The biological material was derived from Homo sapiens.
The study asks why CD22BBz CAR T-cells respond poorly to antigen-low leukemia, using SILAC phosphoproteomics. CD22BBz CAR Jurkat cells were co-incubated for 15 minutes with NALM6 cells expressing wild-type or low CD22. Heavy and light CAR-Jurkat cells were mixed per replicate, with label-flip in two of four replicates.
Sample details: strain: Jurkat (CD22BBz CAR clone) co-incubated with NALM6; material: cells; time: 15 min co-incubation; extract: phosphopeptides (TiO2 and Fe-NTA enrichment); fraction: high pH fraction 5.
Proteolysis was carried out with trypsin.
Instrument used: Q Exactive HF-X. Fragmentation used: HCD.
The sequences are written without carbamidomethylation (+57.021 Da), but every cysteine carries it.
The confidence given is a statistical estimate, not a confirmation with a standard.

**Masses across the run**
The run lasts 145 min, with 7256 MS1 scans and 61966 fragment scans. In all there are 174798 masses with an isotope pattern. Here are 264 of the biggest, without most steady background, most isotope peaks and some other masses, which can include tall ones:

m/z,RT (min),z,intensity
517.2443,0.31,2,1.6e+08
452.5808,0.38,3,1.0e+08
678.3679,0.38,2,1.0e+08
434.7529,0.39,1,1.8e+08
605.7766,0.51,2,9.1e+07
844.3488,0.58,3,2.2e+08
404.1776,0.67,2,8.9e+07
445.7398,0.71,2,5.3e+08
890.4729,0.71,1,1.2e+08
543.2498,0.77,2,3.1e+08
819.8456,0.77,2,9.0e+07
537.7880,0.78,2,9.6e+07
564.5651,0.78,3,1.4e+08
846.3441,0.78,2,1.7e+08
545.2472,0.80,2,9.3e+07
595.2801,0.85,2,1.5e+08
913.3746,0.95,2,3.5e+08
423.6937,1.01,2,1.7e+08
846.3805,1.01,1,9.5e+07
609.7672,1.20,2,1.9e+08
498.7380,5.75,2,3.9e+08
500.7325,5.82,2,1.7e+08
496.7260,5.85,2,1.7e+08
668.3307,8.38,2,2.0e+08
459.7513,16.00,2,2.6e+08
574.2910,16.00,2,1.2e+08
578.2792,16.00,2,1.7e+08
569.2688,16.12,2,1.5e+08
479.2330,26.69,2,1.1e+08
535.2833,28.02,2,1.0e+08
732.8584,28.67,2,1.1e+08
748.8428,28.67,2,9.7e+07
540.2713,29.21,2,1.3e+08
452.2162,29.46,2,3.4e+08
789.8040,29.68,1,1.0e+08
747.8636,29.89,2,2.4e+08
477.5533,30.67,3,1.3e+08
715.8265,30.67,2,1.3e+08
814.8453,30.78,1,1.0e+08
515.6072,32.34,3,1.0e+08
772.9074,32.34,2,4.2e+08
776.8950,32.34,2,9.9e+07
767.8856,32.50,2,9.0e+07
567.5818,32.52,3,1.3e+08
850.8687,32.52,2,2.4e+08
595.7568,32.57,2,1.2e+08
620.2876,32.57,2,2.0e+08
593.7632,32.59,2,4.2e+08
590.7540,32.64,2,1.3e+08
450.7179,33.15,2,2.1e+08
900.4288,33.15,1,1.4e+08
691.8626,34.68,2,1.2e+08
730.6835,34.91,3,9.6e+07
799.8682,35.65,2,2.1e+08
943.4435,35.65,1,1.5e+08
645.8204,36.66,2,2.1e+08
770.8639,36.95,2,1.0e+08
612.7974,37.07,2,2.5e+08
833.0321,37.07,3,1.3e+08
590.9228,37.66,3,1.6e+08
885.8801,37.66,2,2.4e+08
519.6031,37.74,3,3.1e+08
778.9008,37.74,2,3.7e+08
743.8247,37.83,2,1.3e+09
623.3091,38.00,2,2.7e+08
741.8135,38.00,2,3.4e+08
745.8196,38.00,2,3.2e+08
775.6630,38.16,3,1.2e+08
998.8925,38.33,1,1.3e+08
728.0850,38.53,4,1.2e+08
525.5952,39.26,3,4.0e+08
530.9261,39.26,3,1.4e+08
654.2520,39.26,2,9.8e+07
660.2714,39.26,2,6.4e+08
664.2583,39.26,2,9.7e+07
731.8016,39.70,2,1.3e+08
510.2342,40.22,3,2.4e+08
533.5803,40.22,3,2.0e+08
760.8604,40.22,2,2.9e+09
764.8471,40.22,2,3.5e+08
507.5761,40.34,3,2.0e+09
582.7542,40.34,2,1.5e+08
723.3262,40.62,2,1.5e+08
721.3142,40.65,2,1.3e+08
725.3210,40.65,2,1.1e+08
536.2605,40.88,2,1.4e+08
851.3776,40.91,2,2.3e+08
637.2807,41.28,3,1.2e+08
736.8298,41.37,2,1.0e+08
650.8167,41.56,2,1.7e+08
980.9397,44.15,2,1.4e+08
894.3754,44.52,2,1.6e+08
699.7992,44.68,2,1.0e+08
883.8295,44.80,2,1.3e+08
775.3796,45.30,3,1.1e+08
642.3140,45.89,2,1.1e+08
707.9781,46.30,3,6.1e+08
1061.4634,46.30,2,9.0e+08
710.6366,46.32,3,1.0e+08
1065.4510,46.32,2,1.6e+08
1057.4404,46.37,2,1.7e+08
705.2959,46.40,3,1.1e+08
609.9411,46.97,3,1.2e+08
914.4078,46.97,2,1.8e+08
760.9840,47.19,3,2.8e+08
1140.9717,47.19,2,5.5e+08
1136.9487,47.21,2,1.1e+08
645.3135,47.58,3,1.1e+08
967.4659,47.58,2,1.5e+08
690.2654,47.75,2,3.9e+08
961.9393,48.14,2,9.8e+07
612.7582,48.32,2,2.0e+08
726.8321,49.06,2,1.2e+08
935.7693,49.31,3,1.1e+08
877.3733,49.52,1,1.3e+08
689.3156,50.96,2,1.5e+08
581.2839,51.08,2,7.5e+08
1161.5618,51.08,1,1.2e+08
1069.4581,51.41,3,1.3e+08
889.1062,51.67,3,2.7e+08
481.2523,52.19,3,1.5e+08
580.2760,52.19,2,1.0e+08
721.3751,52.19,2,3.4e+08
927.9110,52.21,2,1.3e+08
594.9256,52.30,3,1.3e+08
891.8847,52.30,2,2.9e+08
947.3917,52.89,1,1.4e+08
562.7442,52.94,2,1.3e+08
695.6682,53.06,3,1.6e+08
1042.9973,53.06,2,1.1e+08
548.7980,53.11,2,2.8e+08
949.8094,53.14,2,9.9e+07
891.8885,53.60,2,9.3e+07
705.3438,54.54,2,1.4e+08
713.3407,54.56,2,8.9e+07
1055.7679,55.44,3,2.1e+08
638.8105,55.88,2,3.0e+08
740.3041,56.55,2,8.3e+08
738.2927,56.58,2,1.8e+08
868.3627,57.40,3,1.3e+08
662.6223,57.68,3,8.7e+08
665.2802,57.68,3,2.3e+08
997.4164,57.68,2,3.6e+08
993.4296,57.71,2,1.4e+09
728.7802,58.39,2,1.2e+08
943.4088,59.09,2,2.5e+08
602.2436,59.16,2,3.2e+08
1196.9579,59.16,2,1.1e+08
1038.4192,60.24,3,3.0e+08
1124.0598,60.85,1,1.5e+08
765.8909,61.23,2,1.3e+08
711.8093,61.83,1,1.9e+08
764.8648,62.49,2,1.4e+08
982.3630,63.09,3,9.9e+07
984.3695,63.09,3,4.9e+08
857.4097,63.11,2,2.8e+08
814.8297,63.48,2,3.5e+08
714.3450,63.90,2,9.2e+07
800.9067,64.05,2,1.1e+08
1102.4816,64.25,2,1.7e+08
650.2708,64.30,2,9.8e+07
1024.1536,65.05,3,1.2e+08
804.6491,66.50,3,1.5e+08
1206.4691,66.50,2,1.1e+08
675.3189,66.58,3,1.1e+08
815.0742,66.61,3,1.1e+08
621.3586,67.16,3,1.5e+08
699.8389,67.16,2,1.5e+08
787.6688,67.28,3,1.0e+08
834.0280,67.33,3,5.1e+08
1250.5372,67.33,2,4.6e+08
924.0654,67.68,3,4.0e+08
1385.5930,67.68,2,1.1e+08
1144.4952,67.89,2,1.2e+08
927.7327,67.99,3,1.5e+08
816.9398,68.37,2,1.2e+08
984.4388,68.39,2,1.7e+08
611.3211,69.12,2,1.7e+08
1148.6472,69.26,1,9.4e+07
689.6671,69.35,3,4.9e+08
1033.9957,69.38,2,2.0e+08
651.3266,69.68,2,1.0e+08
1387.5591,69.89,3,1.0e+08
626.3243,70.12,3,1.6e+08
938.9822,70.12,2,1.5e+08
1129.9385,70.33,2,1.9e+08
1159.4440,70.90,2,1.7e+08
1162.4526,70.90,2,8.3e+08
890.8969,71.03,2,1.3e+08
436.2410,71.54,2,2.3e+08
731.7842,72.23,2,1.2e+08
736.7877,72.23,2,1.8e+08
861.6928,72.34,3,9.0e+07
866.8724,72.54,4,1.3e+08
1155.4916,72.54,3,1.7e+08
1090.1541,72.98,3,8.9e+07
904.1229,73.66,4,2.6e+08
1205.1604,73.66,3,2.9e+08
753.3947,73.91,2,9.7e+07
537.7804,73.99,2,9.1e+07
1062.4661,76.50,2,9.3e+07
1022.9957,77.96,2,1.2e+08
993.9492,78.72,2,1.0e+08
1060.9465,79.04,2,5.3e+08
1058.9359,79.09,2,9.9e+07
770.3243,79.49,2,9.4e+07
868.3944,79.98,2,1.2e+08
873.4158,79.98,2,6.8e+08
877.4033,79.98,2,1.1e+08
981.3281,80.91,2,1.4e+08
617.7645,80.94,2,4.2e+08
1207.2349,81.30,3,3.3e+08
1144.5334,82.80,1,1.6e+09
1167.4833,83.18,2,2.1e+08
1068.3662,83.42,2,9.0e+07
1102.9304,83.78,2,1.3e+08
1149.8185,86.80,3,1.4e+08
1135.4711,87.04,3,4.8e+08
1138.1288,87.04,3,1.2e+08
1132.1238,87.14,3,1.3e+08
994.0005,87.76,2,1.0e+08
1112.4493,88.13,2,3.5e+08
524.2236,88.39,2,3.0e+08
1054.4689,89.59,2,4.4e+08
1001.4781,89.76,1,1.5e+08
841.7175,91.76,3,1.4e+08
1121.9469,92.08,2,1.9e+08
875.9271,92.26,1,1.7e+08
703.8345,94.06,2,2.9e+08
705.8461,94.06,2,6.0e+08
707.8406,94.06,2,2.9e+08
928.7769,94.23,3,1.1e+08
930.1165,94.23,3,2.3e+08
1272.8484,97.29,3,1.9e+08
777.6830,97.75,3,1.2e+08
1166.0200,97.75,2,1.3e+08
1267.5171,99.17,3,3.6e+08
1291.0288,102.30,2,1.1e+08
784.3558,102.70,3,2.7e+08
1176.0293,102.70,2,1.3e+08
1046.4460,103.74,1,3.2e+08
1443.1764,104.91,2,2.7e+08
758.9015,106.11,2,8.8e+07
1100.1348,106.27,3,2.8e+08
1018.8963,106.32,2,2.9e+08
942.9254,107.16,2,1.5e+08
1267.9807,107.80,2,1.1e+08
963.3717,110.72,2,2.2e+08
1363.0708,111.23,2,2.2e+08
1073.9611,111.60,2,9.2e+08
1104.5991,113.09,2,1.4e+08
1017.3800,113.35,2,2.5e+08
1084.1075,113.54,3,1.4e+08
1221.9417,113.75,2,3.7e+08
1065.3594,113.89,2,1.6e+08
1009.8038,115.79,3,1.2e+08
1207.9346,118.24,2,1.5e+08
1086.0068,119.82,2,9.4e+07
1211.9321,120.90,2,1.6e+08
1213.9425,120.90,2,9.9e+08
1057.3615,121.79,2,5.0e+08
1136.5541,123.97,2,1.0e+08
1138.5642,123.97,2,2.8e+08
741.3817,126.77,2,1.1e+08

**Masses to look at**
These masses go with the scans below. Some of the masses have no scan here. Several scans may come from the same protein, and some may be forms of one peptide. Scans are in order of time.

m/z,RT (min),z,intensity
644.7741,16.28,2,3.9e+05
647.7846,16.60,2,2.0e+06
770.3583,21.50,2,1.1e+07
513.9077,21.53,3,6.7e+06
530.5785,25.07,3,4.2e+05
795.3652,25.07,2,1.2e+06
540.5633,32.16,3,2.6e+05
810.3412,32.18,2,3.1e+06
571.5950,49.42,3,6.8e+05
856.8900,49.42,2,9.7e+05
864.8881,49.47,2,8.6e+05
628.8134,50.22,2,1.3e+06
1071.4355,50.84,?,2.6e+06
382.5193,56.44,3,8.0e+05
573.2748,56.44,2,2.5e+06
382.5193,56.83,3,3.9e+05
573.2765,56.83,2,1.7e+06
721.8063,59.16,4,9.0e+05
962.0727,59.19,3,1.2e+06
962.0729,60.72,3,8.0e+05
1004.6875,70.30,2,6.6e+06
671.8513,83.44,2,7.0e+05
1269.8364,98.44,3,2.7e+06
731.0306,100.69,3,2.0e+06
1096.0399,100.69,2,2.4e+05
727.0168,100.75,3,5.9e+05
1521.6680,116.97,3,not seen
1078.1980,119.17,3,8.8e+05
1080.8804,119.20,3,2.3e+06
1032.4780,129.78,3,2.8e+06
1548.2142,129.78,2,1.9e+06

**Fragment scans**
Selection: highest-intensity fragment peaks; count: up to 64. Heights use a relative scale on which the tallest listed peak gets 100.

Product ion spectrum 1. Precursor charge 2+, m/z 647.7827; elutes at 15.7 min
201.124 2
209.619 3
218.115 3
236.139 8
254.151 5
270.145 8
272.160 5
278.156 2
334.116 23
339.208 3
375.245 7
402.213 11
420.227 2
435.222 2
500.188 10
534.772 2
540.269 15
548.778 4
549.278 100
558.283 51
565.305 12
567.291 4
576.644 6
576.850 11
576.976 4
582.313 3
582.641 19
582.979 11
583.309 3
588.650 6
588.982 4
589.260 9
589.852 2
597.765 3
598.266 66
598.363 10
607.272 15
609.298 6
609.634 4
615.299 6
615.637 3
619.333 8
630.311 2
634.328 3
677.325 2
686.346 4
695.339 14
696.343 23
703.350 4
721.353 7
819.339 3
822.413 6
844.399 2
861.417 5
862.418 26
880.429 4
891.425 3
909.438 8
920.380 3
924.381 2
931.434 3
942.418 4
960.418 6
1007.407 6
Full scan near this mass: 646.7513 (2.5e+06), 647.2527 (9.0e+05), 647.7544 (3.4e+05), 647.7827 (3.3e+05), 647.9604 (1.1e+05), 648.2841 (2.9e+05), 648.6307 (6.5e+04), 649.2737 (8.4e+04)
Sequences that fit:
1. SSLSTSS[Phospho]PESAR[Label:13C(6)]: 65%
2. SSLSTS[Phospho]SPESAR[Label:13C(6)]: 20%
The fragments leave the site open.
Fragment matches under the best match: 565.305 is y5, 270.145 is b3-H2O, 909.438 is y9-H3PO4, 721.353 is y7-H3PO4, 1007.407 is y9, 822.413 is y8-H3PO4, 920.380 is y8, 339.208 is y3, 634.328 is y6-H3PO4, 819.339 is y7

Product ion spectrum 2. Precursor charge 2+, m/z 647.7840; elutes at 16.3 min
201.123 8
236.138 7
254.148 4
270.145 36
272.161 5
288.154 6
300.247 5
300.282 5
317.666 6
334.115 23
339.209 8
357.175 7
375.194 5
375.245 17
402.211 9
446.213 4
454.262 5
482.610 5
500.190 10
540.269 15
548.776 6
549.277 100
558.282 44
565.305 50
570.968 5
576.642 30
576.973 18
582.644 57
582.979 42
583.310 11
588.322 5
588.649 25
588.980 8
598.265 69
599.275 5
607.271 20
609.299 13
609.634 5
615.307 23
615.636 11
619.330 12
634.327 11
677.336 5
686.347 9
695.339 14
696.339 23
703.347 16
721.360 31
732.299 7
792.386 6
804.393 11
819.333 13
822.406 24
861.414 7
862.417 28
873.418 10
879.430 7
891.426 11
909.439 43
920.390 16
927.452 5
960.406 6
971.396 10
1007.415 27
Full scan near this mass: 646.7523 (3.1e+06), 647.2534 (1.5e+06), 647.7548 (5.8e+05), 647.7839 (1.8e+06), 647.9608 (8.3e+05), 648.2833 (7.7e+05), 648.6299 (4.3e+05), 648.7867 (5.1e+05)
Sequences that fit:
1. SSLSTSS[Phospho]PESAR[Label:13C(6)]: 99%
Fragment matches: 565.305 is y5, 909.439 is y9-H3PO4, 270.145 is b3-H2O, 721.360 is y7-H3PO4, 1007.415 is y9, 822.406 is y8-H3PO4, 920.390 is y8, 819.333 is y7, 634.327 is y6-H3PO4, 339.209 is y3, 357.175 is b4-H2O, 732.299 is y6, 317.666 is y6-H3PO4 2+, 288.154 is b3, 375.194 is b4

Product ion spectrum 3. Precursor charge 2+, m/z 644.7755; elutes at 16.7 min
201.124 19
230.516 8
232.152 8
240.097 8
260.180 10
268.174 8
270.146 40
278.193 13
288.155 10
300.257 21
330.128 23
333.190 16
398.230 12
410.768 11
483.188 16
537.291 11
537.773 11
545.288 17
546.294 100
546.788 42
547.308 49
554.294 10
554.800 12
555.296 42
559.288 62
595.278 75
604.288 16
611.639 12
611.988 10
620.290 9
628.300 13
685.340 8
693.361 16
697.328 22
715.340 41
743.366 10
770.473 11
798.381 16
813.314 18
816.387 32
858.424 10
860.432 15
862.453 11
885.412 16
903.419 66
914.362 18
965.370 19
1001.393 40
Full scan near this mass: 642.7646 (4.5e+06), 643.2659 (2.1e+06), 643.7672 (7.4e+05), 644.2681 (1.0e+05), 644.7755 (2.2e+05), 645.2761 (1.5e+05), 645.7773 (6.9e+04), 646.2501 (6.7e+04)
Against scan 2, this peptide measures about 6.02 Da lighter. The peaks in common include that scan's b3. Moved by the same mass: that scan's y3 to 333.190, y5 to 559.288, y7 to 813.314, y8 to 914.362, y9 to 1001.393.
Sequences that fit:
1. SSLSTSS[Phospho]PESAR: 95%
Fragment matches: 903.419 is y9-H3PO4, 559.288 is y5, 715.340 is y7-H3PO4, 1001.393 is y9, 270.146 is b3-H2O, 816.387 is y8-H3PO4, 914.362 is y8, 813.314 is y7, 333.190 is y3, 628.300 is y6-H3PO4, 288.155 is b3

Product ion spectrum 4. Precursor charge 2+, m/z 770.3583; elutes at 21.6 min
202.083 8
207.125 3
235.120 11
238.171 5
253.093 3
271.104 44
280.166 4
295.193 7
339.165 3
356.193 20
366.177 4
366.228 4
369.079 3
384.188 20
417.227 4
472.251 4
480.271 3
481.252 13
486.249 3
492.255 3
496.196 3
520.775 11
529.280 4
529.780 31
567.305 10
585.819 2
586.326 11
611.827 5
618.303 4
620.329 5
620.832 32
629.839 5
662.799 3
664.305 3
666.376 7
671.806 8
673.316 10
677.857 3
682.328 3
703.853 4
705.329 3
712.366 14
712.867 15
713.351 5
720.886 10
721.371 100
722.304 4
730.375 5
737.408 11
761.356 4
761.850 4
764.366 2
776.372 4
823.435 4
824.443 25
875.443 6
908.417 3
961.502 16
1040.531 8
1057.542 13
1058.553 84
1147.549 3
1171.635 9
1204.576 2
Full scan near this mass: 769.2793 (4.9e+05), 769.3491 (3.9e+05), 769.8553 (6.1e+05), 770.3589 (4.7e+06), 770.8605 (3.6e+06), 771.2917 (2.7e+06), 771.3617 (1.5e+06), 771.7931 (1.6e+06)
Sequences that fit:
1. SNS[Phospho]LPHSAVSNAGSK[Label:2H(4)]: 98%
Fragment matches: 721.371 is parent-H3PO4 2+, 1058.553 is y11, 271.104 is b3-H3PO4, 620.832 is y13-H3PO4 2+, 529.780 is y11 2+, 824.443 is y9, 384.188 is b4-H3PO4, 961.502 is y10, 481.252 is y10 2+, 586.326 is y12 2+, 520.775 is y11-H2O 2+, 235.120 is int PH, 737.408 is y8, 567.305 is y6, 1171.635 is y12, 202.083 is b2, 1040.531 is y11-H2O, 295.193 is y3, 666.376 is y7, 875.443 is b9-H3PO4, 238.171 is y2, 366.228 is y4, 776.372 is b8-H3PO4, 761.850 is parent-NH3 2+, 618.303 is b6-H3PO4, 472.251 is y10-H2O 2+, 761.356 is parent-H2O 2+, 677.857 is y14-H3PO4 2+, 480.271 is y5, 369.079 is b3, 1147.549 is b12-H3PO4, 492.255 is int PHSAV, 207.125 is int PH-CO, 705.329 is b7-H3PO4, 1204.576 is b13-H3PO4

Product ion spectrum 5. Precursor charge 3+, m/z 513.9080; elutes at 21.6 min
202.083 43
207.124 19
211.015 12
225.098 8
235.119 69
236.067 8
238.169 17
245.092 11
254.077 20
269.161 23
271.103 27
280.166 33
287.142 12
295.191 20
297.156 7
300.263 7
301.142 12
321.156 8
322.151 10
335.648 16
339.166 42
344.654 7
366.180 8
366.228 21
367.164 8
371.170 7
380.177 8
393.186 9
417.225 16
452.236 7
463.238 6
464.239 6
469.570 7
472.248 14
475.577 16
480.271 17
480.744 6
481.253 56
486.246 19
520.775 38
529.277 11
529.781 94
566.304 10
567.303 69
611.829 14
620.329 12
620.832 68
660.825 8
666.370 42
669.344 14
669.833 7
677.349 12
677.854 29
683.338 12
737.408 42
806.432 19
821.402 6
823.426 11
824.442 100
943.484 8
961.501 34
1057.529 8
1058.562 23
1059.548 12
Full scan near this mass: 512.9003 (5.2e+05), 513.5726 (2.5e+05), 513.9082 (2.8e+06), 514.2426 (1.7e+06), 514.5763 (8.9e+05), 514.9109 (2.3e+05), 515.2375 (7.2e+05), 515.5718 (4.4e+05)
The same neutral mass as scan 4, at another charge and at about the same time. Recurring here: that scan's y6, y7, y8, y9, y10, y10 2+, y11 and y11 2+.
Sequences that fit:
1. SNS[Phospho]LPHSAVSNAGSK[Label:2H(4)]: 99%
Fragment matches: 824.442 is y9, 529.781 is y11 2+, 567.303 is y6, 235.119 is int PH, 620.832 is y13-H3PO4 2+, 481.253 is y10 2+, 202.083 is b2, 666.370 is y7, 737.408 is y8, 520.775 is y11-H2O 2+, 961.501 is y10, 677.854 is y14-H3PO4 2+, 271.103 is b3-H3PO4, 1058.562 is y11, 366.228 is y4, 295.191 is y3, 207.124 is int PH-CO, 806.432 is y9-H2O, 480.271 is y5, 238.169 is y2, 472.248 is y10-H2O 2+, 322.151 is int PHS, 393.186 is int PHSA, 943.484 is y10-H2O, 225.098 is int HS

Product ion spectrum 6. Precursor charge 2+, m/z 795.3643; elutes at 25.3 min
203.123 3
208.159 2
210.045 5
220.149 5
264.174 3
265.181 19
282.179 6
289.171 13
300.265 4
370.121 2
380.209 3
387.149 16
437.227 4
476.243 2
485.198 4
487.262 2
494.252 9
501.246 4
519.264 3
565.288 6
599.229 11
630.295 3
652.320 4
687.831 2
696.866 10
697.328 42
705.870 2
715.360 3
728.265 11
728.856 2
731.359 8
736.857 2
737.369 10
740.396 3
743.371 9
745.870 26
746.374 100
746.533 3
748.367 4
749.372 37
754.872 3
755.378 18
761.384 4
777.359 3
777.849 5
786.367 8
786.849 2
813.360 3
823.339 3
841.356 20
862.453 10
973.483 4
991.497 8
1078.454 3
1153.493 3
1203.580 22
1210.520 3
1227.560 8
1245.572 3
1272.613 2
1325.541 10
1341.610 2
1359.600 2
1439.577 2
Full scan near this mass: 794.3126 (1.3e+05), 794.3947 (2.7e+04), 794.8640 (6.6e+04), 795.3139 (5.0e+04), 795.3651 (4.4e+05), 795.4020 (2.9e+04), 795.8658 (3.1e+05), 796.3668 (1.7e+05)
Sequences that fit:
1. GR[Label:13C(6)]S[Phospho]PDELPSAGGDGGK[Label:2H(4)]: 99%
Fragment matches: 746.374 is parent-H3PO4 2+, 749.372 is y9, 1203.580 is y13, 841.356 is b7, 265.181 is y3, 387.149 is b3, 289.171 is b3-H3PO4, 728.265 is b6, 599.229 is b5, 862.453 is y10, 1325.541 is b13, 494.252 is y6, 743.371 is b7-H3PO4, 1227.560 is b13-H3PO4, 731.359 is y9-H2O, 991.497 is y11, 786.367 is parent-H2O 2+, 565.288 is y7, 220.149 is b2, 437.227 is y5, 501.246 is b5-H3PO4, 973.483 is y11-H2O, 485.198 is int PSAGGD, 652.320 is y8, 630.295 is b6-H3PO4, 203.123 is b2-NH3, 813.360 is a7, 380.209 is y4, 1078.454 is b10-H2O, 1210.520 is b12, 823.339 is b7-H2O, 1153.493 is b11, 786.849 is parent-NH3 2+, 1272.613 is y14-H3PO4, 208.159 is y2, 1439.577 is b15, 476.243 is y6-H2O, 1341.610 is b15-H3PO4, 370.121 is b3-NH3

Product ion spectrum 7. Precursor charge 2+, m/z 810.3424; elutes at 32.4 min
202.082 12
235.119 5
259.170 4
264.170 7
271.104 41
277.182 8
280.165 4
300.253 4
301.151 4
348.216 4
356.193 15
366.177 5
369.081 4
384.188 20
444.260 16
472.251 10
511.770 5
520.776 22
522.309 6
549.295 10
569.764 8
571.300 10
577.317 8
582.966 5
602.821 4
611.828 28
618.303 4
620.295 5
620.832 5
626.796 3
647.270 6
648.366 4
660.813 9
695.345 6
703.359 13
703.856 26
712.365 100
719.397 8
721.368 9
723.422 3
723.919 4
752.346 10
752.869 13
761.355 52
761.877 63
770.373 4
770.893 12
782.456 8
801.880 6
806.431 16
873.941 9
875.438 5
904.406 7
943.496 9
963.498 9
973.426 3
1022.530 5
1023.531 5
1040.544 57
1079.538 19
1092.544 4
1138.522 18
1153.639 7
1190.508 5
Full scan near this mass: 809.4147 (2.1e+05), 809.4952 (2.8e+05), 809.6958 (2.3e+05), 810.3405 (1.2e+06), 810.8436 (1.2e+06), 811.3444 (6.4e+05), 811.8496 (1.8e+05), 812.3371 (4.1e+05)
Relative to scan 5, this peptide measures about 79.97 Da heavier. Shared peaks include that scan's b2. Moved by the same mass, divided by the ion's charge: scan 5's y6 to 647.270, y9 to 904.406, y11 to 1138.522, y11 2+ to 569.764.
Sequences that fit:
1. SNS[Phospho]LPHSAVSNAGS[Phospho]K[Label:2H(4)]: 85%
2. S[Phospho]NSLPHSAVSNAGS[Phospho]K[Label:2H(4)]: 15%
The fragments leave the site open.
Fragment matches under the best match: 1040.544 is y11-H3PO4, 761.355 is parent-H3PO4 2+, 271.104 is b3-H3PO4, 520.776 is y11-H3PO4 2+, 384.188 is b4-H3PO4, 1138.522 is y11, 806.431 is y9-H3PO4, 202.082 is b2, 472.251 is y10-H3PO4 2+, 549.295 is y6-H3PO4, 943.496 is y10-H3PO4, 660.813 is y13-H3PO4 2+, 277.182 is y3-H3PO4, 577.317 is y12-H3PO4 2+, 719.397 is y8-H3PO4, 569.764 is y11 2+, 904.406 is y9, 647.270 is y6, 235.119 is int PH, 875.438 is b9-H3PO4, 648.366 is y7-H3PO4, 348.216 is y4-H3PO4, 618.303 is b6-H3PO4, 301.151 is int VSN, 369.081 is b3

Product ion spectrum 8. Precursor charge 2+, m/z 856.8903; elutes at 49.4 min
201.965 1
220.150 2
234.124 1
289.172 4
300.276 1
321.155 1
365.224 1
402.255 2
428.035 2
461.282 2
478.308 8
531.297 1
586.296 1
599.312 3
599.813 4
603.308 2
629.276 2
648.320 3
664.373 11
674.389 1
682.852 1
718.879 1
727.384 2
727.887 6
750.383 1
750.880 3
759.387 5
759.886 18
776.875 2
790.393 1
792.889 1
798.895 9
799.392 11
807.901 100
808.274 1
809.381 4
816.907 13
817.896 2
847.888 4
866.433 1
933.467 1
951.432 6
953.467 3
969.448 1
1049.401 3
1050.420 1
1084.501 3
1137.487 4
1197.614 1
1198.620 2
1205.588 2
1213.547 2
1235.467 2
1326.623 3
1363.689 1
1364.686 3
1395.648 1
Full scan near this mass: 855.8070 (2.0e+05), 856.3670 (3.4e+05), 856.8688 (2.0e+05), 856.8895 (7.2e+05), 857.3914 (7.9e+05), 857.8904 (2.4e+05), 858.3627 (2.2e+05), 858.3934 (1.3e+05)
Sequences that fit:
1. R[Label:13C(6)]GS[Phospho]LEMSSDGEPLSR[Label:13C(6)]: 99%
Fragment matches: 807.901 is parent-H3PO4 2+, 664.373 is y6, 478.308 is y4, 951.432 is b9-H3PO4, 1137.487 is b11-H3PO4, 289.172 is b3-H3PO4, 847.888 is parent-H2O 2+, 1084.501 is y10, 1049.401 is b9, 953.467 is y9, 1326.623 is y12, 1235.467 is b11, 402.255 is b4-H3PO4, 220.150 is b2, 629.276 is b5, 1213.547 is y11, 461.282 is y4-NH3, 531.297 is b5-H3PO4, 1395.648 is y13-H3PO4, 866.433 is y8

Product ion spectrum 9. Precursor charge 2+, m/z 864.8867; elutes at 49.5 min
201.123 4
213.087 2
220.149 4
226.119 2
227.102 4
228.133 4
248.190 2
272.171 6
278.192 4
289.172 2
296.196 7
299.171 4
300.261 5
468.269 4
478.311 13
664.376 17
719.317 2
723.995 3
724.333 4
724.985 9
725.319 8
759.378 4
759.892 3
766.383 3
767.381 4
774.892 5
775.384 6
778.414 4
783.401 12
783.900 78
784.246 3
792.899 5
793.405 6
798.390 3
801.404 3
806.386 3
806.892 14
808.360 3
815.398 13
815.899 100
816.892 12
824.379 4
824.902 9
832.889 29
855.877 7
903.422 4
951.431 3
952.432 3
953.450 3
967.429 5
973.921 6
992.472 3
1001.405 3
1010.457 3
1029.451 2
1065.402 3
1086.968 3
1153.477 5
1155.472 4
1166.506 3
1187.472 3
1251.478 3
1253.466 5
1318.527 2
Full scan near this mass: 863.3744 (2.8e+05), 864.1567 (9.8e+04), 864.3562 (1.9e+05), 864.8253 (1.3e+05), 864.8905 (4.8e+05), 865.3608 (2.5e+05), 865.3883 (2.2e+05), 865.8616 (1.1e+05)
Sequences that fit:
1. R[Label:13C(6)]GS[Phospho]LEM[Oxidation]SSDGEPLSR[Label:13C(6)]: 30%
2. R[Label:13C(6)]GSLEM[Oxidation]S[Phospho]SDGEPLSR[Label:13C(6)]: 15%
3. R[Label:13C(6)]GSLEM[Oxidation]SS[Phospho]DGEPLSR[Label:13C(6)]: 10%
The fragments leave the site open.
Fragment matches under the best match: 815.899 is parent-H3PO4 2+, 832.889 is parent-CH4SO 2+, 664.376 is y6, 478.311 is y4, 855.877 is parent-H2O 2+, 967.429 is b9-H3PO4, 1153.477 is b11-H3PO4, 220.149 is b2, 1187.472 is b11-CH4SO, 1251.478 is b11, 1065.402 is b9, 1001.405 is b9-CH4SO, 953.450 is y9, 289.172 is b3-H3PO4

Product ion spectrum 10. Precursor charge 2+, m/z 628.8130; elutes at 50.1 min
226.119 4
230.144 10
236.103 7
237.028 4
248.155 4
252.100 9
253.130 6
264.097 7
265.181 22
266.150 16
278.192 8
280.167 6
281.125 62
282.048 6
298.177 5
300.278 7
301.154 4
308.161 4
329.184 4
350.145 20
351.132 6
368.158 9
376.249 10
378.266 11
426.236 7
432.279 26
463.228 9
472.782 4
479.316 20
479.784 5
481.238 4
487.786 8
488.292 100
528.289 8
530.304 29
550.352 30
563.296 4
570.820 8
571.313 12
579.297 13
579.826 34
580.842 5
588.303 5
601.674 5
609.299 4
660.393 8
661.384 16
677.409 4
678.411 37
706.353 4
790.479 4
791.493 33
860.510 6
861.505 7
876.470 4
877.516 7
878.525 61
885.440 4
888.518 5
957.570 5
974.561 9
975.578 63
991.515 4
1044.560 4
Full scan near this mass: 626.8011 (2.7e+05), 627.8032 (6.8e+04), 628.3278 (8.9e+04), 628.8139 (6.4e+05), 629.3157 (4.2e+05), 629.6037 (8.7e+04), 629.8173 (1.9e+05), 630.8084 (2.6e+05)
Sequences that fit:
1. S[Phospho]NPSIQATLNK[Label:2H(4)]: 99%
Fragment matches: 488.292 is y9 2+, 975.578 is y9, 281.125 is b3-H3PO4, 878.525 is y8, 678.411 is y6, 579.826 is parent-H3PO4 2+, 791.493 is y7, 550.352 is y5, 265.181 is y2, 479.316 is y4, 661.384 is y6-NH3, 378.266 is y3, 368.158 is b4-H3PO4, 660.393 is y6-H2O, 426.236 is int PSIQ, 861.505 is y8-NH3, 860.510 is y8-H2O, 282.048 is b2, 280.167 is int PSI-H2O, 298.177 is int PSI, 957.570 is y9-H2O, 479.784 is y9-NH3 2+, 301.154 is int QAT, 481.238 is b5-H3PO4, 609.299 is b6-H3PO4, 248.155 is y2-NH3, 329.184 is int SIQ

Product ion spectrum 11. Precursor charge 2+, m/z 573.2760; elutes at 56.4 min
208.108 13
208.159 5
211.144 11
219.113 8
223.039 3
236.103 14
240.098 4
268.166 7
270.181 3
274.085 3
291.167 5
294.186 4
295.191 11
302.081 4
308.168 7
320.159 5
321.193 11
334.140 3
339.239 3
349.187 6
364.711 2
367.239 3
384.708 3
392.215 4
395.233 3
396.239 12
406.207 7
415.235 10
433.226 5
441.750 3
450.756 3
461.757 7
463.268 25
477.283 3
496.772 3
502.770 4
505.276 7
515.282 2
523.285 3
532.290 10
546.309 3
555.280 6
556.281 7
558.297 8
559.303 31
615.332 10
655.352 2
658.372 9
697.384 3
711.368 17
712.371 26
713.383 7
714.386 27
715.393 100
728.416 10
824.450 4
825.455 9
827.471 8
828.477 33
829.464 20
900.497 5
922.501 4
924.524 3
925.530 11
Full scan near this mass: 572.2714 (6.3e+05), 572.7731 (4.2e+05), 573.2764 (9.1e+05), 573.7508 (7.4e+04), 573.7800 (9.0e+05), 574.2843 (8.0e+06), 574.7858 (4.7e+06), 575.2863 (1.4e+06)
Sequences that fit:
1. FATLS[Phospho]LHDR[Label:13C(6)]: 90%
Fragment matches: 829.464 is y7-H3PO4, 615.332 is y5-H3PO4, 415.235 is b4-H2O, 728.416 is y6-H3PO4, 219.113 is b2, 308.168 is y5-H3PO4 2+, 433.226 is y3, 900.497 is y8-H3PO4, 320.159 is b3, 450.756 is y8-H3PO4 2+, 546.309 is y4, 364.711 is y6-H3PO4 2+

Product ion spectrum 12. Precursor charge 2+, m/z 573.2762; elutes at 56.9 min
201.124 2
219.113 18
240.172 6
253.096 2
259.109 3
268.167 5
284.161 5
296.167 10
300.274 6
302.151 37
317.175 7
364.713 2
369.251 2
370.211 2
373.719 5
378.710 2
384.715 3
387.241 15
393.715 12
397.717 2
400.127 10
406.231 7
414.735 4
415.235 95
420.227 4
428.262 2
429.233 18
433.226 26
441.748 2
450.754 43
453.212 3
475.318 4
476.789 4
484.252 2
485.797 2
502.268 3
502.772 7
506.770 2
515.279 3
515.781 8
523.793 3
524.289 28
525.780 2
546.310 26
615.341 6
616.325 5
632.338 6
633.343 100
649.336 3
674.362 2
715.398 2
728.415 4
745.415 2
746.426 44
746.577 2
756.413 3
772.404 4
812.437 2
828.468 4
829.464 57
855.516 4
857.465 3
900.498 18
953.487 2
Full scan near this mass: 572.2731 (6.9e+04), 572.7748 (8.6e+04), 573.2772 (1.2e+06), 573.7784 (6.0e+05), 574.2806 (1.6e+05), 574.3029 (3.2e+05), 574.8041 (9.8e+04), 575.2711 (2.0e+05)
Same precursor as scan 11 and at about the same time. A modification may sit on another residue here, which would move the fragments between the two sites. Recurring here: that scan's b2, y3 and y4.
Sequences that fit:
1. FAT[Phospho]LSLHDR[Label:13C(6)]: 99%
Fragment matches: 633.343 is y5, 415.235 is b4-H3PO4, 829.464 is y7-H3PO4, 746.426 is y6, 450.754 is y8-H3PO4 2+, 302.151 is b3-H3PO4, 524.289 is parent-H3PO4 2+, 546.310 is y4, 433.226 is y3, 219.113 is b2, 900.498 is y8-H3PO4, 400.127 is b3, 296.167 is y2, 317.175 is y5 2+, 373.719 is y6 2+, 728.415 is y6-H2O, 502.268 is b5-H3PO4, 453.212 is int SLHD, 253.096 is int HD, 201.124 is int LS, 364.713 is y6-H2O 2+

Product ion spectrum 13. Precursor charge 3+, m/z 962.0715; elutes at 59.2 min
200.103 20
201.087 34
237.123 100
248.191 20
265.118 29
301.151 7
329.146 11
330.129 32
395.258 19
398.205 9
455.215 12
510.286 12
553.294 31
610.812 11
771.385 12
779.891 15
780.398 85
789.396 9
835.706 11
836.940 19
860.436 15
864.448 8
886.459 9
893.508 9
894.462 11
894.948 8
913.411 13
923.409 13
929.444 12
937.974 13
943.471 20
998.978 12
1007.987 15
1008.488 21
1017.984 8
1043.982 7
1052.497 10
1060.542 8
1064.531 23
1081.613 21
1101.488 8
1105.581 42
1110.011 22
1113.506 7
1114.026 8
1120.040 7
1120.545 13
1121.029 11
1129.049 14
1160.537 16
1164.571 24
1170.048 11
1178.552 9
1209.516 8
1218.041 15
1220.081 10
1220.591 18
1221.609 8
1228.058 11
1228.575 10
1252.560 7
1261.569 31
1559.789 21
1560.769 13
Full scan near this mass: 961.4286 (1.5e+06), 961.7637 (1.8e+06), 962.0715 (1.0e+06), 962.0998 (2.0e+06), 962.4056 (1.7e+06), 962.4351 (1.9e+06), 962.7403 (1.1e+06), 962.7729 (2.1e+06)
Sequences that fit:
1. TYSDTDS[Phospho]CSDIPLEDPDR[Label:13C(6)]PVHCSK[Label:2H(4)]: 98%
Fragment matches: 237.123 is a2, 780.398 is y13 2+, 1105.581 is y9, 1261.569 is y22-H3PO4 2+, 553.294 is y9 2+, 265.118 is b2, 1110.011 is y19-H3PO4 2+, 1559.789 is y13, 836.940 is y14 2+, 1220.591 is y10, 1160.537 is y20-H3PO4 2+, 1218.041 is y21-H3PO4 2+, 937.974 is y16 2+, 929.444 is y16-NH3 2+, 771.385 is y13-H2O 2+, 455.215 is int PLED, 894.462 is y15 2+, 610.812 is y10 2+, 1052.497 is y18-H3PO4 2+, 893.508 is y7, 398.205 is y3, 1209.516 is y20 2+, 1101.488 is y18 2+, 1017.984 is y17 2+

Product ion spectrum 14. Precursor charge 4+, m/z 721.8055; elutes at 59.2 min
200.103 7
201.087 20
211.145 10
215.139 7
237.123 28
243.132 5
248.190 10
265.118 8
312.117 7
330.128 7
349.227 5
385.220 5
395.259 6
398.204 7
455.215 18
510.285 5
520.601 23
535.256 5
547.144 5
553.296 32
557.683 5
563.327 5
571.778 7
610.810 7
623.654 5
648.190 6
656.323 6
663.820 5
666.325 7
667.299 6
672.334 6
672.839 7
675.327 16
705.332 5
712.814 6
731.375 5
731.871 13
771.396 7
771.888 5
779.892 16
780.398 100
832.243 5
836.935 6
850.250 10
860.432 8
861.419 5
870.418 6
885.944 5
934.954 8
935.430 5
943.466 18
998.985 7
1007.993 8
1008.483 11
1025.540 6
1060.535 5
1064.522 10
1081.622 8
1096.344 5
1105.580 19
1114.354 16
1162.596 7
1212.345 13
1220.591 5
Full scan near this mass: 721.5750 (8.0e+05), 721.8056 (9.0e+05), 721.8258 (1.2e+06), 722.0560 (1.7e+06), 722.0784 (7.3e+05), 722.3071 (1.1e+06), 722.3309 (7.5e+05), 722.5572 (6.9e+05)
The same neutral mass as scan 13, in a different charge state and at about the same time. A modification may sit on another residue here, which would move the fragments between the two sites. The peaks in common include that scan's b2, y3, y9, y9 2+, y10 2+, y13 2+ and y14 2+.
Sequences that fit:
1. TYS[Phospho]DTDSCSDIPLEDPDR[Label:13C(6)]PVHCSK[Label:2H(4)]: 65%
2. TYSDT[Phospho]DSCSDIPLEDPDR[Label:13C(6)]PVHCSK[Label:2H(4)]: 10%
3. TY[Phospho]SDTDSCSDIPLEDPDR[Label:13C(6)]PVHCSK[Label:2H(4)]: 10%
4. T[Phospho]YSDTDSCSDIPLEDPDR[Label:13C(6)]PVHCSK[Label:2H(4)]: 5%
The fragments leave the site open.
Fragment matches under the best match: 780.398 is y13 2+, 553.296 is y9 2+, 237.123 is a2, 520.601 is y13 3+, 1105.580 is y9, 455.215 is int PLED, 675.327 is y11 2+, 1114.354 is b10-H3PO4, 731.871 is y12 2+, 1212.345 is b10, 850.250 is b7, 211.145 is int IP, 265.118 is b2, 398.204 is y3, 666.325 is y11-H2O 2+, 610.810 is y10 2+, 215.139 is int LE-CO, 771.396 is y13-H2O 2+, 648.190 is b5, 836.935 is y14 2+, 771.888 is y13-NH3 2+, 832.243 is b7-H2O, 547.144 is b4, 243.132 is int LE, 731.375 is y6, 885.944 is y15-NH3 2+, 535.256 is y4

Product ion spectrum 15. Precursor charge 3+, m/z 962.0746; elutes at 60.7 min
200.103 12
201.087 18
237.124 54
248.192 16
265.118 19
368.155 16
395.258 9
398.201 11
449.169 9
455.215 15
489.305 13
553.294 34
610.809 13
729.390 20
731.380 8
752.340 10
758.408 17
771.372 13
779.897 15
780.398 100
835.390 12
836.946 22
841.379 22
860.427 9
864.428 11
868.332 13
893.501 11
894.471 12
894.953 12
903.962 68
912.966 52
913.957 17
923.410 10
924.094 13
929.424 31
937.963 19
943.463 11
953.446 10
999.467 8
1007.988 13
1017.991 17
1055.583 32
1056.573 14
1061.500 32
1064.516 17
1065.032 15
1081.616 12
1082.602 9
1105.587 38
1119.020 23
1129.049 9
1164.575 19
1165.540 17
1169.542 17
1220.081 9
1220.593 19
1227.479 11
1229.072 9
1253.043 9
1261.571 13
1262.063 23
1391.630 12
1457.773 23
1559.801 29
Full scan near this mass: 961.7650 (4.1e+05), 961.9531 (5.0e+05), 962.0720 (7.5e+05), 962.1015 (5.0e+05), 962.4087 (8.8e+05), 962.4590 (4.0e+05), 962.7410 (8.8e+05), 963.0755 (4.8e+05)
Same precursor as scan 13, but 2 min later. A modification may sit on another residue here, which would move the fragments between the two sites. The peaks in common include that scan's y9 2+, y10, y10 2+, y13, y13 2+, y14 2+, y16 2+ and y17 2+.
Sequences that fit:
1. TYS[Phospho]DTDSCSDIPLEDPDR[Label:13C(6)]PVHCSK[Label:2H(4)]: 95%
Fragment matches: 780.398 is y13 2+, 237.124 is a2, 1105.587 is y9, 553.294 is y9 2+, 1061.500 is y18 2+, 929.424 is parent-H3PO4 3+, 1559.801 is y13, 1119.020 is y19 2+, 1262.063 is y22-H3PO4 2+ 13C, 836.946 is y14 2+, 1220.593 is y10, 937.963 is y16 2+, 265.118 is b2, 1017.991 is y17 2+, 1169.542 is y20 2+, 455.215 is int PLED, 1261.571 is y22-H3PO4 2+, 610.809 is y10 2+, 398.201 is y3, 893.501 is y7, 449.169 is b4-H3PO4, 731.380 is y6

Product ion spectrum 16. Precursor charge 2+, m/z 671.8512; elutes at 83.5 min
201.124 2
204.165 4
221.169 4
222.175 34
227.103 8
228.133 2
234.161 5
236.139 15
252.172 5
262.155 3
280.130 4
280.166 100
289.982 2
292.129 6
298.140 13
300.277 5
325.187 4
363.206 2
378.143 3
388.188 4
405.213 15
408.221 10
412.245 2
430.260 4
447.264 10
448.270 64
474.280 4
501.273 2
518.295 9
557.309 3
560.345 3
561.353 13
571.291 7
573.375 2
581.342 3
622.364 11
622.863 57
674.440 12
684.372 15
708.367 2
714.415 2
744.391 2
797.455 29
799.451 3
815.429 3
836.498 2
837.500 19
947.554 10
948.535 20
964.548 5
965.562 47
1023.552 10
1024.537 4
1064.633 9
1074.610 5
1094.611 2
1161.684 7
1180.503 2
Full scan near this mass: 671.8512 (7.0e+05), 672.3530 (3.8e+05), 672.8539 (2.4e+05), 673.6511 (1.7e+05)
Sequences that fit:
1. T[Phospho]PVQYLLPEAK[Label:2H(4)]: 99%
Fragment matches: 280.166 is b3-H3PO4, 448.270 is y4, 622.863 is parent-H3PO4 2+, 965.562 is y8, 222.175 is y2, 797.455 is b7-H3PO4, 948.535 is y8-NH3, 837.500 is y7, 684.372 is b6-H3PO4, 405.213 is int QYL, 298.140 is int PEA, 561.353 is y5, 674.440 is y6, 1023.552 is b9-H3PO4, 408.221 is b4-H3PO4, 947.554 is y8-H2O, 518.295 is int QYLL, 1064.633 is y9, 227.103 is int PE, 1161.684 is y10, 571.291 is b5-H3PO4, 292.129 is int QY, 430.260 is y4-H2O, 474.280 is y8-H2O 2+, 325.187 is int PVQ, 204.165 is y2-H2O, 280.130 is int PEA-H2O, 581.342 is y10 2+, 378.143 is b3, 714.415 is int PVQYLL, 228.133 is int VQ

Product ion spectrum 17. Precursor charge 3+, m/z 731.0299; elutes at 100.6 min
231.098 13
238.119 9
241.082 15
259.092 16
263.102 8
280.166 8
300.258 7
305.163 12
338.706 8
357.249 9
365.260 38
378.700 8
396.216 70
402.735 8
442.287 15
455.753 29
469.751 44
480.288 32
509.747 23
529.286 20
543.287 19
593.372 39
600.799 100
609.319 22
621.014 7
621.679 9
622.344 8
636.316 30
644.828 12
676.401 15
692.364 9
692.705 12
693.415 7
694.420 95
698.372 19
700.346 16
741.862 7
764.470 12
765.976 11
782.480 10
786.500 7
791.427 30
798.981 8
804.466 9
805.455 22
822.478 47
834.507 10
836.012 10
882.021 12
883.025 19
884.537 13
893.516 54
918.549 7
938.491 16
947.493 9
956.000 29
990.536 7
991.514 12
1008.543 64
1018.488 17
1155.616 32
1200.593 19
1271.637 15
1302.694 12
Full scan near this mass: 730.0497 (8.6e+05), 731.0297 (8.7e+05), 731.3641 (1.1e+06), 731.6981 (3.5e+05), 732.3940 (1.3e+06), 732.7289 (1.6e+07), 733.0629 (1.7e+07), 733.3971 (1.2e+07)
Sequences that fit:
1. S[Phospho]LPR[Label:13C(6)]PHDFFDAQTLDAIR[Label:13C(6)]: 99%
Fragment matches: 600.799 is b10-H3PO4 2+, 694.420 is y6, 396.216 is b7-H3PO4 2+, 1008.543 is y9, 893.516 is y8, 822.478 is y7, 469.751 is b8-H3PO4 2+, 593.372 is y5, 365.260 is y3, 480.288 is y4, 1155.616 is y10, 791.427 is b7-H3PO4, 636.316 is b11-H3PO4 2+, 956.000 is y16 2+, 609.319 is int PR[Label:13C(6)]PHD, 805.455 is y7-NH3, 543.287 is b9-H3PO4 2+, 698.372 is parent-H3PO4 3+, 1200.593 is b10-H3PO4, 938.491 is b8-H3PO4, 700.346 is b12-H3PO4 2+, 1271.637 is b11-H3PO4, 676.401 is b6-H3PO4, 442.287 is b4-H3PO4, 991.514 is y9-NH3, 804.466 is y7-H2O, 947.493 is y16-NH3 2+, 280.166 is b3-H3PO4, 338.706 is b6-H3PO4 2+, 263.102 is int DF, 402.735 is y7-H2O 2+, 990.536 is y9-H2O

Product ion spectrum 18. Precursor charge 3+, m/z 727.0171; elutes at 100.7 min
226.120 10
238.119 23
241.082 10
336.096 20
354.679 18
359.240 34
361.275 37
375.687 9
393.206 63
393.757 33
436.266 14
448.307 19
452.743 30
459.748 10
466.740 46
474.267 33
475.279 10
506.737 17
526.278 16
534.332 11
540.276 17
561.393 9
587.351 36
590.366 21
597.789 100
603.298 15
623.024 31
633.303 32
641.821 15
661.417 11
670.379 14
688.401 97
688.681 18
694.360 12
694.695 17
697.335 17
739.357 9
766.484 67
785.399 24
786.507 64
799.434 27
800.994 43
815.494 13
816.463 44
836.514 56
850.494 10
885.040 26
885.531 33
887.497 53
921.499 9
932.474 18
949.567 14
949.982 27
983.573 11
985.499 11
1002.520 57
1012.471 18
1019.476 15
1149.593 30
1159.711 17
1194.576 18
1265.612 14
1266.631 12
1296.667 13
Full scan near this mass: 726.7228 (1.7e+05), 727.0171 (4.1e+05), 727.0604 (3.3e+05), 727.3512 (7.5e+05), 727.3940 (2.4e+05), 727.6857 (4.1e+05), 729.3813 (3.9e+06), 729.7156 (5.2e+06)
Sequences that fit:
1. S[Phospho]LPRPHDFFDAQTLDAIR: 99%
Fragment matches: 597.789 is b10-H3PO4 2+, 688.401 is y6, 393.206 is b7-H3PO4 2+, 1002.520 is y9, 887.497 is y8, 466.740 is b8-H3PO4 2+, 816.463 is y7, 587.351 is y5, 359.240 is y3, 474.267 is y4, 633.303 is b11-H3PO4 2+, 1149.593 is y10, 949.982 is y16 2+, 799.434 is y7-NH3, 785.399 is b7-H3PO4, 1194.576 is b10-H3PO4, 932.474 is b8-H3PO4, 697.335 is b12-H3PO4 2+, 540.276 is b9-H3PO4 2+, 694.695 is parent-H3PO4 3+ 13C, 603.298 is int PRPHD, 1265.612 is b11-H3PO4, 670.379 is b6-H3PO4, 436.266 is b4-H3PO4, 1296.667 is y11, 694.360 is parent-H3PO4 3+, 985.499 is y9-NH3

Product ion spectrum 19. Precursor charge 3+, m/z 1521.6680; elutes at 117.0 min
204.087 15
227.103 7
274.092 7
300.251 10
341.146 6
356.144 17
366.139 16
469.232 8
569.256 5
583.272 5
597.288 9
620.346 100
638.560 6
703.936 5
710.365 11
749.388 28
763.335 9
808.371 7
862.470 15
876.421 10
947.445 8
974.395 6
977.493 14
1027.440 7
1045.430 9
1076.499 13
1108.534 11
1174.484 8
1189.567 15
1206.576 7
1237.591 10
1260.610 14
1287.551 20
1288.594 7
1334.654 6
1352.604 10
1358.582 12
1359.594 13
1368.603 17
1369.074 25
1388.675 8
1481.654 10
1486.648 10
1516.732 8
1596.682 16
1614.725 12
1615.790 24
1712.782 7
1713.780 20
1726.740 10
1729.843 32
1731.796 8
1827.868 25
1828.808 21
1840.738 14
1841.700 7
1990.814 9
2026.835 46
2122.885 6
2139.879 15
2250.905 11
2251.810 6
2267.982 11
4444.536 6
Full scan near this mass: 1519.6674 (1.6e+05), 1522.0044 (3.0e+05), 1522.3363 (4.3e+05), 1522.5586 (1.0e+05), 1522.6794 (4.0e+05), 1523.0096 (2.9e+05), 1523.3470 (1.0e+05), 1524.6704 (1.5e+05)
Sequences that fit:
1. SDAS[Phospho]R[Label:13C(6)]EELAELAQQVNPEEIQLGEDEDEDEMDLEPNEVR[Label:13C(6)]: 80%
2. S[Phospho]DASR[Label:13C(6)]EELAELAQQVNPEEIQLGEDEDEDEMDLEPNEVR[Label:13C(6)]: 20%
The fragments leave the site open.
Fragment matches under the best match: 620.346 is y5, 2026.835 is y17, 1729.843 is b16-H3PO4, 749.388 is y6, 1615.790 is b15-H3PO4, 1287.551 is b11, 1713.780 is b15, 1368.603 is y23 2+, 356.144 is int PEE, 1596.682 is y13, 862.470 is y7, 1189.567 is b11-H3PO4, 2139.879 is y18, 977.493 is y8, 1260.610 is b12-H3PO4, 1840.738 is y15, 1359.594 is y23-H2O 2+, 1076.499 is b10-H3PO4, 1358.582 is b12, 1614.725 is b14, 2250.905 is y19-NH3, 2267.982 is y19, 1108.534 is y9, 1486.648 is b13, 1352.604 is y11, 1237.591 is y10, 1481.654 is y12, 876.421 is b8-H3PO4, 1045.430 is b9, 763.335 is b7-H3PO4, 597.288 is int PEEIQ, 947.445 is b9-H3PO4, 1174.484 is b10, 1516.732 is b14-H3PO4, 469.232 is int PEEI, 1388.675 is b13-H3PO4, 1288.594 is b23-H2O 2+, 227.103 is int PE, 2122.885 is y18-NH3, 341.146 is int NPE, 974.395 is b8

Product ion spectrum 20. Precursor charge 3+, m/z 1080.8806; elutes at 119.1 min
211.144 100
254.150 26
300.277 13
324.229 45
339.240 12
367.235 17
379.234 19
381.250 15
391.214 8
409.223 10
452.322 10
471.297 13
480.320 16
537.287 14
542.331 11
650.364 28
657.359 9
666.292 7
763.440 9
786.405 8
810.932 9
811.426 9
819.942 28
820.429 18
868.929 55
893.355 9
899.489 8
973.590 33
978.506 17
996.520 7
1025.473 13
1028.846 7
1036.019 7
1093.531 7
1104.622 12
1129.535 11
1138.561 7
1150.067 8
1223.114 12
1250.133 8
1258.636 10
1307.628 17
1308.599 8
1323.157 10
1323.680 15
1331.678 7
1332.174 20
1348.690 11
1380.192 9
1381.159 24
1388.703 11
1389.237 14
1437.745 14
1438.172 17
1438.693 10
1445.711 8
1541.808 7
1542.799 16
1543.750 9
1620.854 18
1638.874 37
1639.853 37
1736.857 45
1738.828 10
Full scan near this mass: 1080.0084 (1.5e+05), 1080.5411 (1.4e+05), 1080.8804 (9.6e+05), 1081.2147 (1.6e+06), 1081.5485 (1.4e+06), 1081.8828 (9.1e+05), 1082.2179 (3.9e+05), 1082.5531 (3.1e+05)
Sequences that fit:
1. GVPIIFADELDDSK[Label:2H(4)]PPPSSS[Phospho]MPLILQEEK[Label:2H(4)]: 40%
2. GVPIIFADELDDSK[Label:2H(4)]PPPS[Phospho]SSMPLILQEEK[Label:2H(4)]: 30%
3. GVPIIFADELDDSK[Label:2H(4)]PPPSS[Phospho]SMPLILQEEK[Label:2H(4)]: 30%
The fragments leave the site open.
Fragment matches under the best match: 211.144 is int PI, 868.929 is y15 2+, 1736.857 is y15, 324.229 is int PII, 1638.874 is y15-H3PO4, 973.590 is y8, 819.942 is y15-H3PO4 2+, 650.364 is y5, 254.150 is b3, 1381.159 is y24 2+, 1332.174 is y24-H3PO4 2+, 1307.628 is y23 2+, 978.506 is y17 2+, 367.235 is b4, 480.320 is b5, 537.287 is y4, 471.297 is int PIIF, 339.240 is a4, 1104.622 is y9, 1223.114 is y22-H3PO4 2+, 1388.703 is y25-H3PO4 2+, 542.331 is int PIIFA, 452.322 is a5, 1258.636 is y23-H3PO4 2+, 409.223 is y3, 763.440 is y6, 657.359 is int PIIFAD, 1150.067 is y20 2+, 1445.711 is y12, 391.214 is y3-H2O, 1028.846 is y27 3+, 1541.808 is y14-H3PO4, 1093.531 is y19 2+, 1036.019 is y18 2+

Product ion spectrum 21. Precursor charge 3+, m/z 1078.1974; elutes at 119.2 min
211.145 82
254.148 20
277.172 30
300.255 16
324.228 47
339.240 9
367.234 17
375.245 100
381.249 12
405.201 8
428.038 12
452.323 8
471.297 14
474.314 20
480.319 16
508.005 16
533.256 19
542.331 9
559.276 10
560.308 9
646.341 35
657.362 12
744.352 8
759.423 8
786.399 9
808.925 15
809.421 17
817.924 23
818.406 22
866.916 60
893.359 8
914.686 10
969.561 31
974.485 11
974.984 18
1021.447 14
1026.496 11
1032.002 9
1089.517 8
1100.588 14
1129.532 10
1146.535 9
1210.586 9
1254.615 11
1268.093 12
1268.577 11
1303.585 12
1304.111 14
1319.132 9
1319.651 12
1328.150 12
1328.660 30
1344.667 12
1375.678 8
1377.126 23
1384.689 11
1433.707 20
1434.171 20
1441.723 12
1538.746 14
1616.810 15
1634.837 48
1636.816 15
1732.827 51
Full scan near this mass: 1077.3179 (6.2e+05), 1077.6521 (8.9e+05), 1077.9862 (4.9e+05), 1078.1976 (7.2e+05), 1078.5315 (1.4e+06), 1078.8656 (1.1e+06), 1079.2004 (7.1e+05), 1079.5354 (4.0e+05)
Sequences that fit:
1. GVPIIFADELDDSKPPPS[Phospho]SSMPLILQEEK: 35%
2. GVPIIFADELDDSKPPPSSS[Phospho]MPLILQEEK: 35%
3. GVPIIFADELDDSKPPPSS[Phospho]SMPLILQEEK: 30%
The fragments leave the site open.
Fragment matches under the best match: 866.916 is y15 2+, 1732.827 is y15, 1634.837 is y15-H3PO4, 324.228 is int PII, 646.341 is y5, 969.561 is y8, 1328.660 is y24-H3PO4 2+ 13C, 1377.126 is y24 2+, 817.924 is y15-H3PO4 2+, 254.148 is b3, 533.256 is y4, 974.984 is y17 2+ 13C, 367.234 is b4, 480.319 is b5, 471.297 is int PIIF, 1538.746 is y13, 1100.588 is y9, 1328.150 is y24-H3PO4 2+, 1268.093 is y22 2+, 1303.585 is y23 2+, 657.362 is int PIIFAD, 974.485 is y17 2+, 1254.615 is y23-H3PO4 2+, 1384.689 is y25-H3PO4 2+, 1032.002 is y18 2+, 542.331 is int PIIFA, 1210.586 is y21 2+, 339.240 is a4, 1089.517 is y19 2+, 452.323 is a5, 405.201 is y3, 759.423 is y6

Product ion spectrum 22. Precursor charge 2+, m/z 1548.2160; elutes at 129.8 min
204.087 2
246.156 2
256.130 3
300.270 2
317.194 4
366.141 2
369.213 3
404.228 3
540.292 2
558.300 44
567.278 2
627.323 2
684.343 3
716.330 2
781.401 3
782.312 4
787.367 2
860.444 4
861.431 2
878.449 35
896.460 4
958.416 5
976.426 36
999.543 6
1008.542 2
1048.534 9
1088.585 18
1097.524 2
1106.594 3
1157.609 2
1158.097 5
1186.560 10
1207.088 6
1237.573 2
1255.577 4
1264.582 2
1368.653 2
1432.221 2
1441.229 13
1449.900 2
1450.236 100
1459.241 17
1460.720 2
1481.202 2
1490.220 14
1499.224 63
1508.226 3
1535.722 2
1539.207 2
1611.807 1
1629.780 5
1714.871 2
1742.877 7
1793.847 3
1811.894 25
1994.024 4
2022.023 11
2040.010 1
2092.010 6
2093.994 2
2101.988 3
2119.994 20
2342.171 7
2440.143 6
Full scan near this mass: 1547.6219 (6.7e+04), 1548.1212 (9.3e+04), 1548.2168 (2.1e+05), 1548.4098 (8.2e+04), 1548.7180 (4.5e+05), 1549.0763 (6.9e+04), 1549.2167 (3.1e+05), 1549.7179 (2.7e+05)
Sequences that fit:
1. [Acetyl]-AAAITDMADLEELSRLS[Phospho]PLPPGS[Phospho]PGSAAR: 99%
Fragment matches: 1499.224 is parent-H3PO4 2+, 558.300 is y6, 976.426 is y10, 878.449 is y10-H3PO4, 1811.894 is b17-H3PO4, 2119.994 is b19, 1088.585 is y12-H3PO4, 2022.023 is b19-H3PO4, 1186.560 is y12, 1048.534 is y20-H3PO4 2+, 1742.877 is b16, 2440.143 is b23-H3PO4, 2092.010 is a19, 1207.088 is y23-H3PO4 2+, 958.416 is y10-H2O, 1629.780 is b15, 317.194 is y3, 782.312 is y8, 1255.577 is y13-H3PO4, 256.130 is b3, 369.213 is b4, 684.343 is y8-H3PO4, 2101.988 is b19-H2O, 404.228 is y4, 781.401 is y9-H3PO4, 246.156 is y2, 540.292 is y6-H2O, 787.367 is b8, 1539.207 is parent-H2O 2+, 1097.524 is y20 2+, 716.330 is b7, 627.323 is y7-H3PO4, 567.278 is b6-H2O, 1714.871 is a16, 1611.807 is y16-H3PO4

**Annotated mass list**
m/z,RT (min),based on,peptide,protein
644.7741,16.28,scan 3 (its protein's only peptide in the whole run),SSLSTSS[Phospho]PESAR,PACRGL (rests on one peptide)
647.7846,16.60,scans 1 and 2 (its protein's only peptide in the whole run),SSLSTSS[Phospho]PESAR[Label:13C(6)],PACRGL (rests on one peptide)
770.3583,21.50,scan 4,SNS[Phospho]LPHSAVSNAGSK[Label:2H(4)],WDR20
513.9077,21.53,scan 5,SNS[Phospho]LPHSAVSNAGSK[Label:2H(4)],WDR20
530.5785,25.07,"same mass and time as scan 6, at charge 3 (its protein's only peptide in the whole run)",GR[Label:13C(6)]S[Phospho]PDELPSAGGDGGK[Label:2H(4)],DIAPH1 (rests on one peptide)
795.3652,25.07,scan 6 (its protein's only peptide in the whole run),GR[Label:13C(6)]S[Phospho]PDELPSAGGDGGK[Label:2H(4)],DIAPH1 (rests on one peptide)
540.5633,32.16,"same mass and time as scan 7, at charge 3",SNS[Phospho]LPHSAVSNAGS[Phospho]K[Label:2H(4)] (site uncertain),WDR20
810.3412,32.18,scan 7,SNS[Phospho]LPHSAVSNAGS[Phospho]K[Label:2H(4)] (site uncertain),WDR20
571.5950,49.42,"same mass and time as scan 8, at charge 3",R[Label:13C(6)]GS[Phospho]LEMSSDGEPLSR[Label:13C(6)],AEBP2
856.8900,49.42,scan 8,R[Label:13C(6)]GS[Phospho]LEMSSDGEPLSR[Label:13C(6)],AEBP2
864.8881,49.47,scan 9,R[Label:13C(6)]GS[Phospho]LEM[Oxidation]SSDGEPLSR[Label:13C(6)] (only a guess),"AEBP2, if the peptide is right"
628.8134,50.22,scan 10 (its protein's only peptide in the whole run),S[Phospho]NPSIQATLNK[Label:2H(4)],CRTC3 (rests on one peptide)
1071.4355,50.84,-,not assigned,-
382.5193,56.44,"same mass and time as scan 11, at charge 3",FATLS[Phospho]LHDR[Label:13C(6)],WDR20
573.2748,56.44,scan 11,FATLS[Phospho]LHDR[Label:13C(6)],WDR20
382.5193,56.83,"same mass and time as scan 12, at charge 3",FAT[Phospho]LSLHDR[Label:13C(6)],WDR20
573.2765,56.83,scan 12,FAT[Phospho]LSLHDR[Label:13C(6)],WDR20
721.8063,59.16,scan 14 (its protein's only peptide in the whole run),TYS[Phospho]DTDSCSDIPLEDPDR[Label:13C(6)]PVHCSK[Label:2H(4)] (site uncertain),PLEKHA3 (rests on one peptide)
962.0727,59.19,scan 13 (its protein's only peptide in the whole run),TYSDTDS[Phospho]CSDIPLEDPDR[Label:13C(6)]PVHCSK[Label:2H(4)],PLEKHA3 (rests on one peptide)
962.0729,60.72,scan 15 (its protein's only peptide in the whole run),TYS[Phospho]DTDSCSDIPLEDPDR[Label:13C(6)]PVHCSK[Label:2H(4)],PLEKHA3 (rests on one peptide)
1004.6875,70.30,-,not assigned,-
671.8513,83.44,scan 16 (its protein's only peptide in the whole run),T[Phospho]PVQYLLPEAK[Label:2H(4)],CTDSP1 (rests on one peptide)
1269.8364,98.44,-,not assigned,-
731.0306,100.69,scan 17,S[Phospho]LPR[Label:13C(6)]PHDFFDAQTLDAIR[Label:13C(6)],AEBP2
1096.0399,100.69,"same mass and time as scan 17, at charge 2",S[Phospho]LPR[Label:13C(6)]PHDFFDAQTLDAIR[Label:13C(6)],AEBP2
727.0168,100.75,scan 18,S[Phospho]LPRPHDFFDAQTLDAIR,AEBP2
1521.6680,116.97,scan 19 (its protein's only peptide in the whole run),SDAS[Phospho]R[Label:13C(6)]EELAELAQQVNPEEIQLGEDEDEDEMDLEPNEVR[Label:13C(6)] (site uncertain),XAB2 (rests on one peptide)
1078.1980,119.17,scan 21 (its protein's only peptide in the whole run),GVPIIFADELDDSKPPPS[Phospho]SSMPLILQEEK (site uncertain),DAG1 (rests on one peptide)
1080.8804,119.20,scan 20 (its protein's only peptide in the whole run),GVPIIFADELDDSK[Label:2H(4)]PPPSSS[Phospho]MPLILQEEK[Label:2H(4)] (site uncertain),DAG1 (rests on one peptide)
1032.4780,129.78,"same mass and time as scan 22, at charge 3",[Acetyl]-AAAITDMADLEELSRLS[Phospho]PLPPGS[Phospho]PGSAAR,AEBP2
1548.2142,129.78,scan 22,[Acetyl]-AAAITDMADLEELSRLS[Phospho]PLPPGS[Phospho]PGSAAR,AEBP2

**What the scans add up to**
- Scans 4, 5, 7, 11 and 12: 2 peptides of WD repeat-containing protein 20 (WDR20, Q8TBZ3). These scans cover residues 432-446 and 461-469 of its 569 residues.
- Scans 8, 17, 18 and 22: 3 peptides of Zinc finger protein AEBP2 (AEBP2, Q6ZN18). These scans cover residues 2-30, 204-218 and 390-407 of its 517 residues. Scan 9 may belong here too.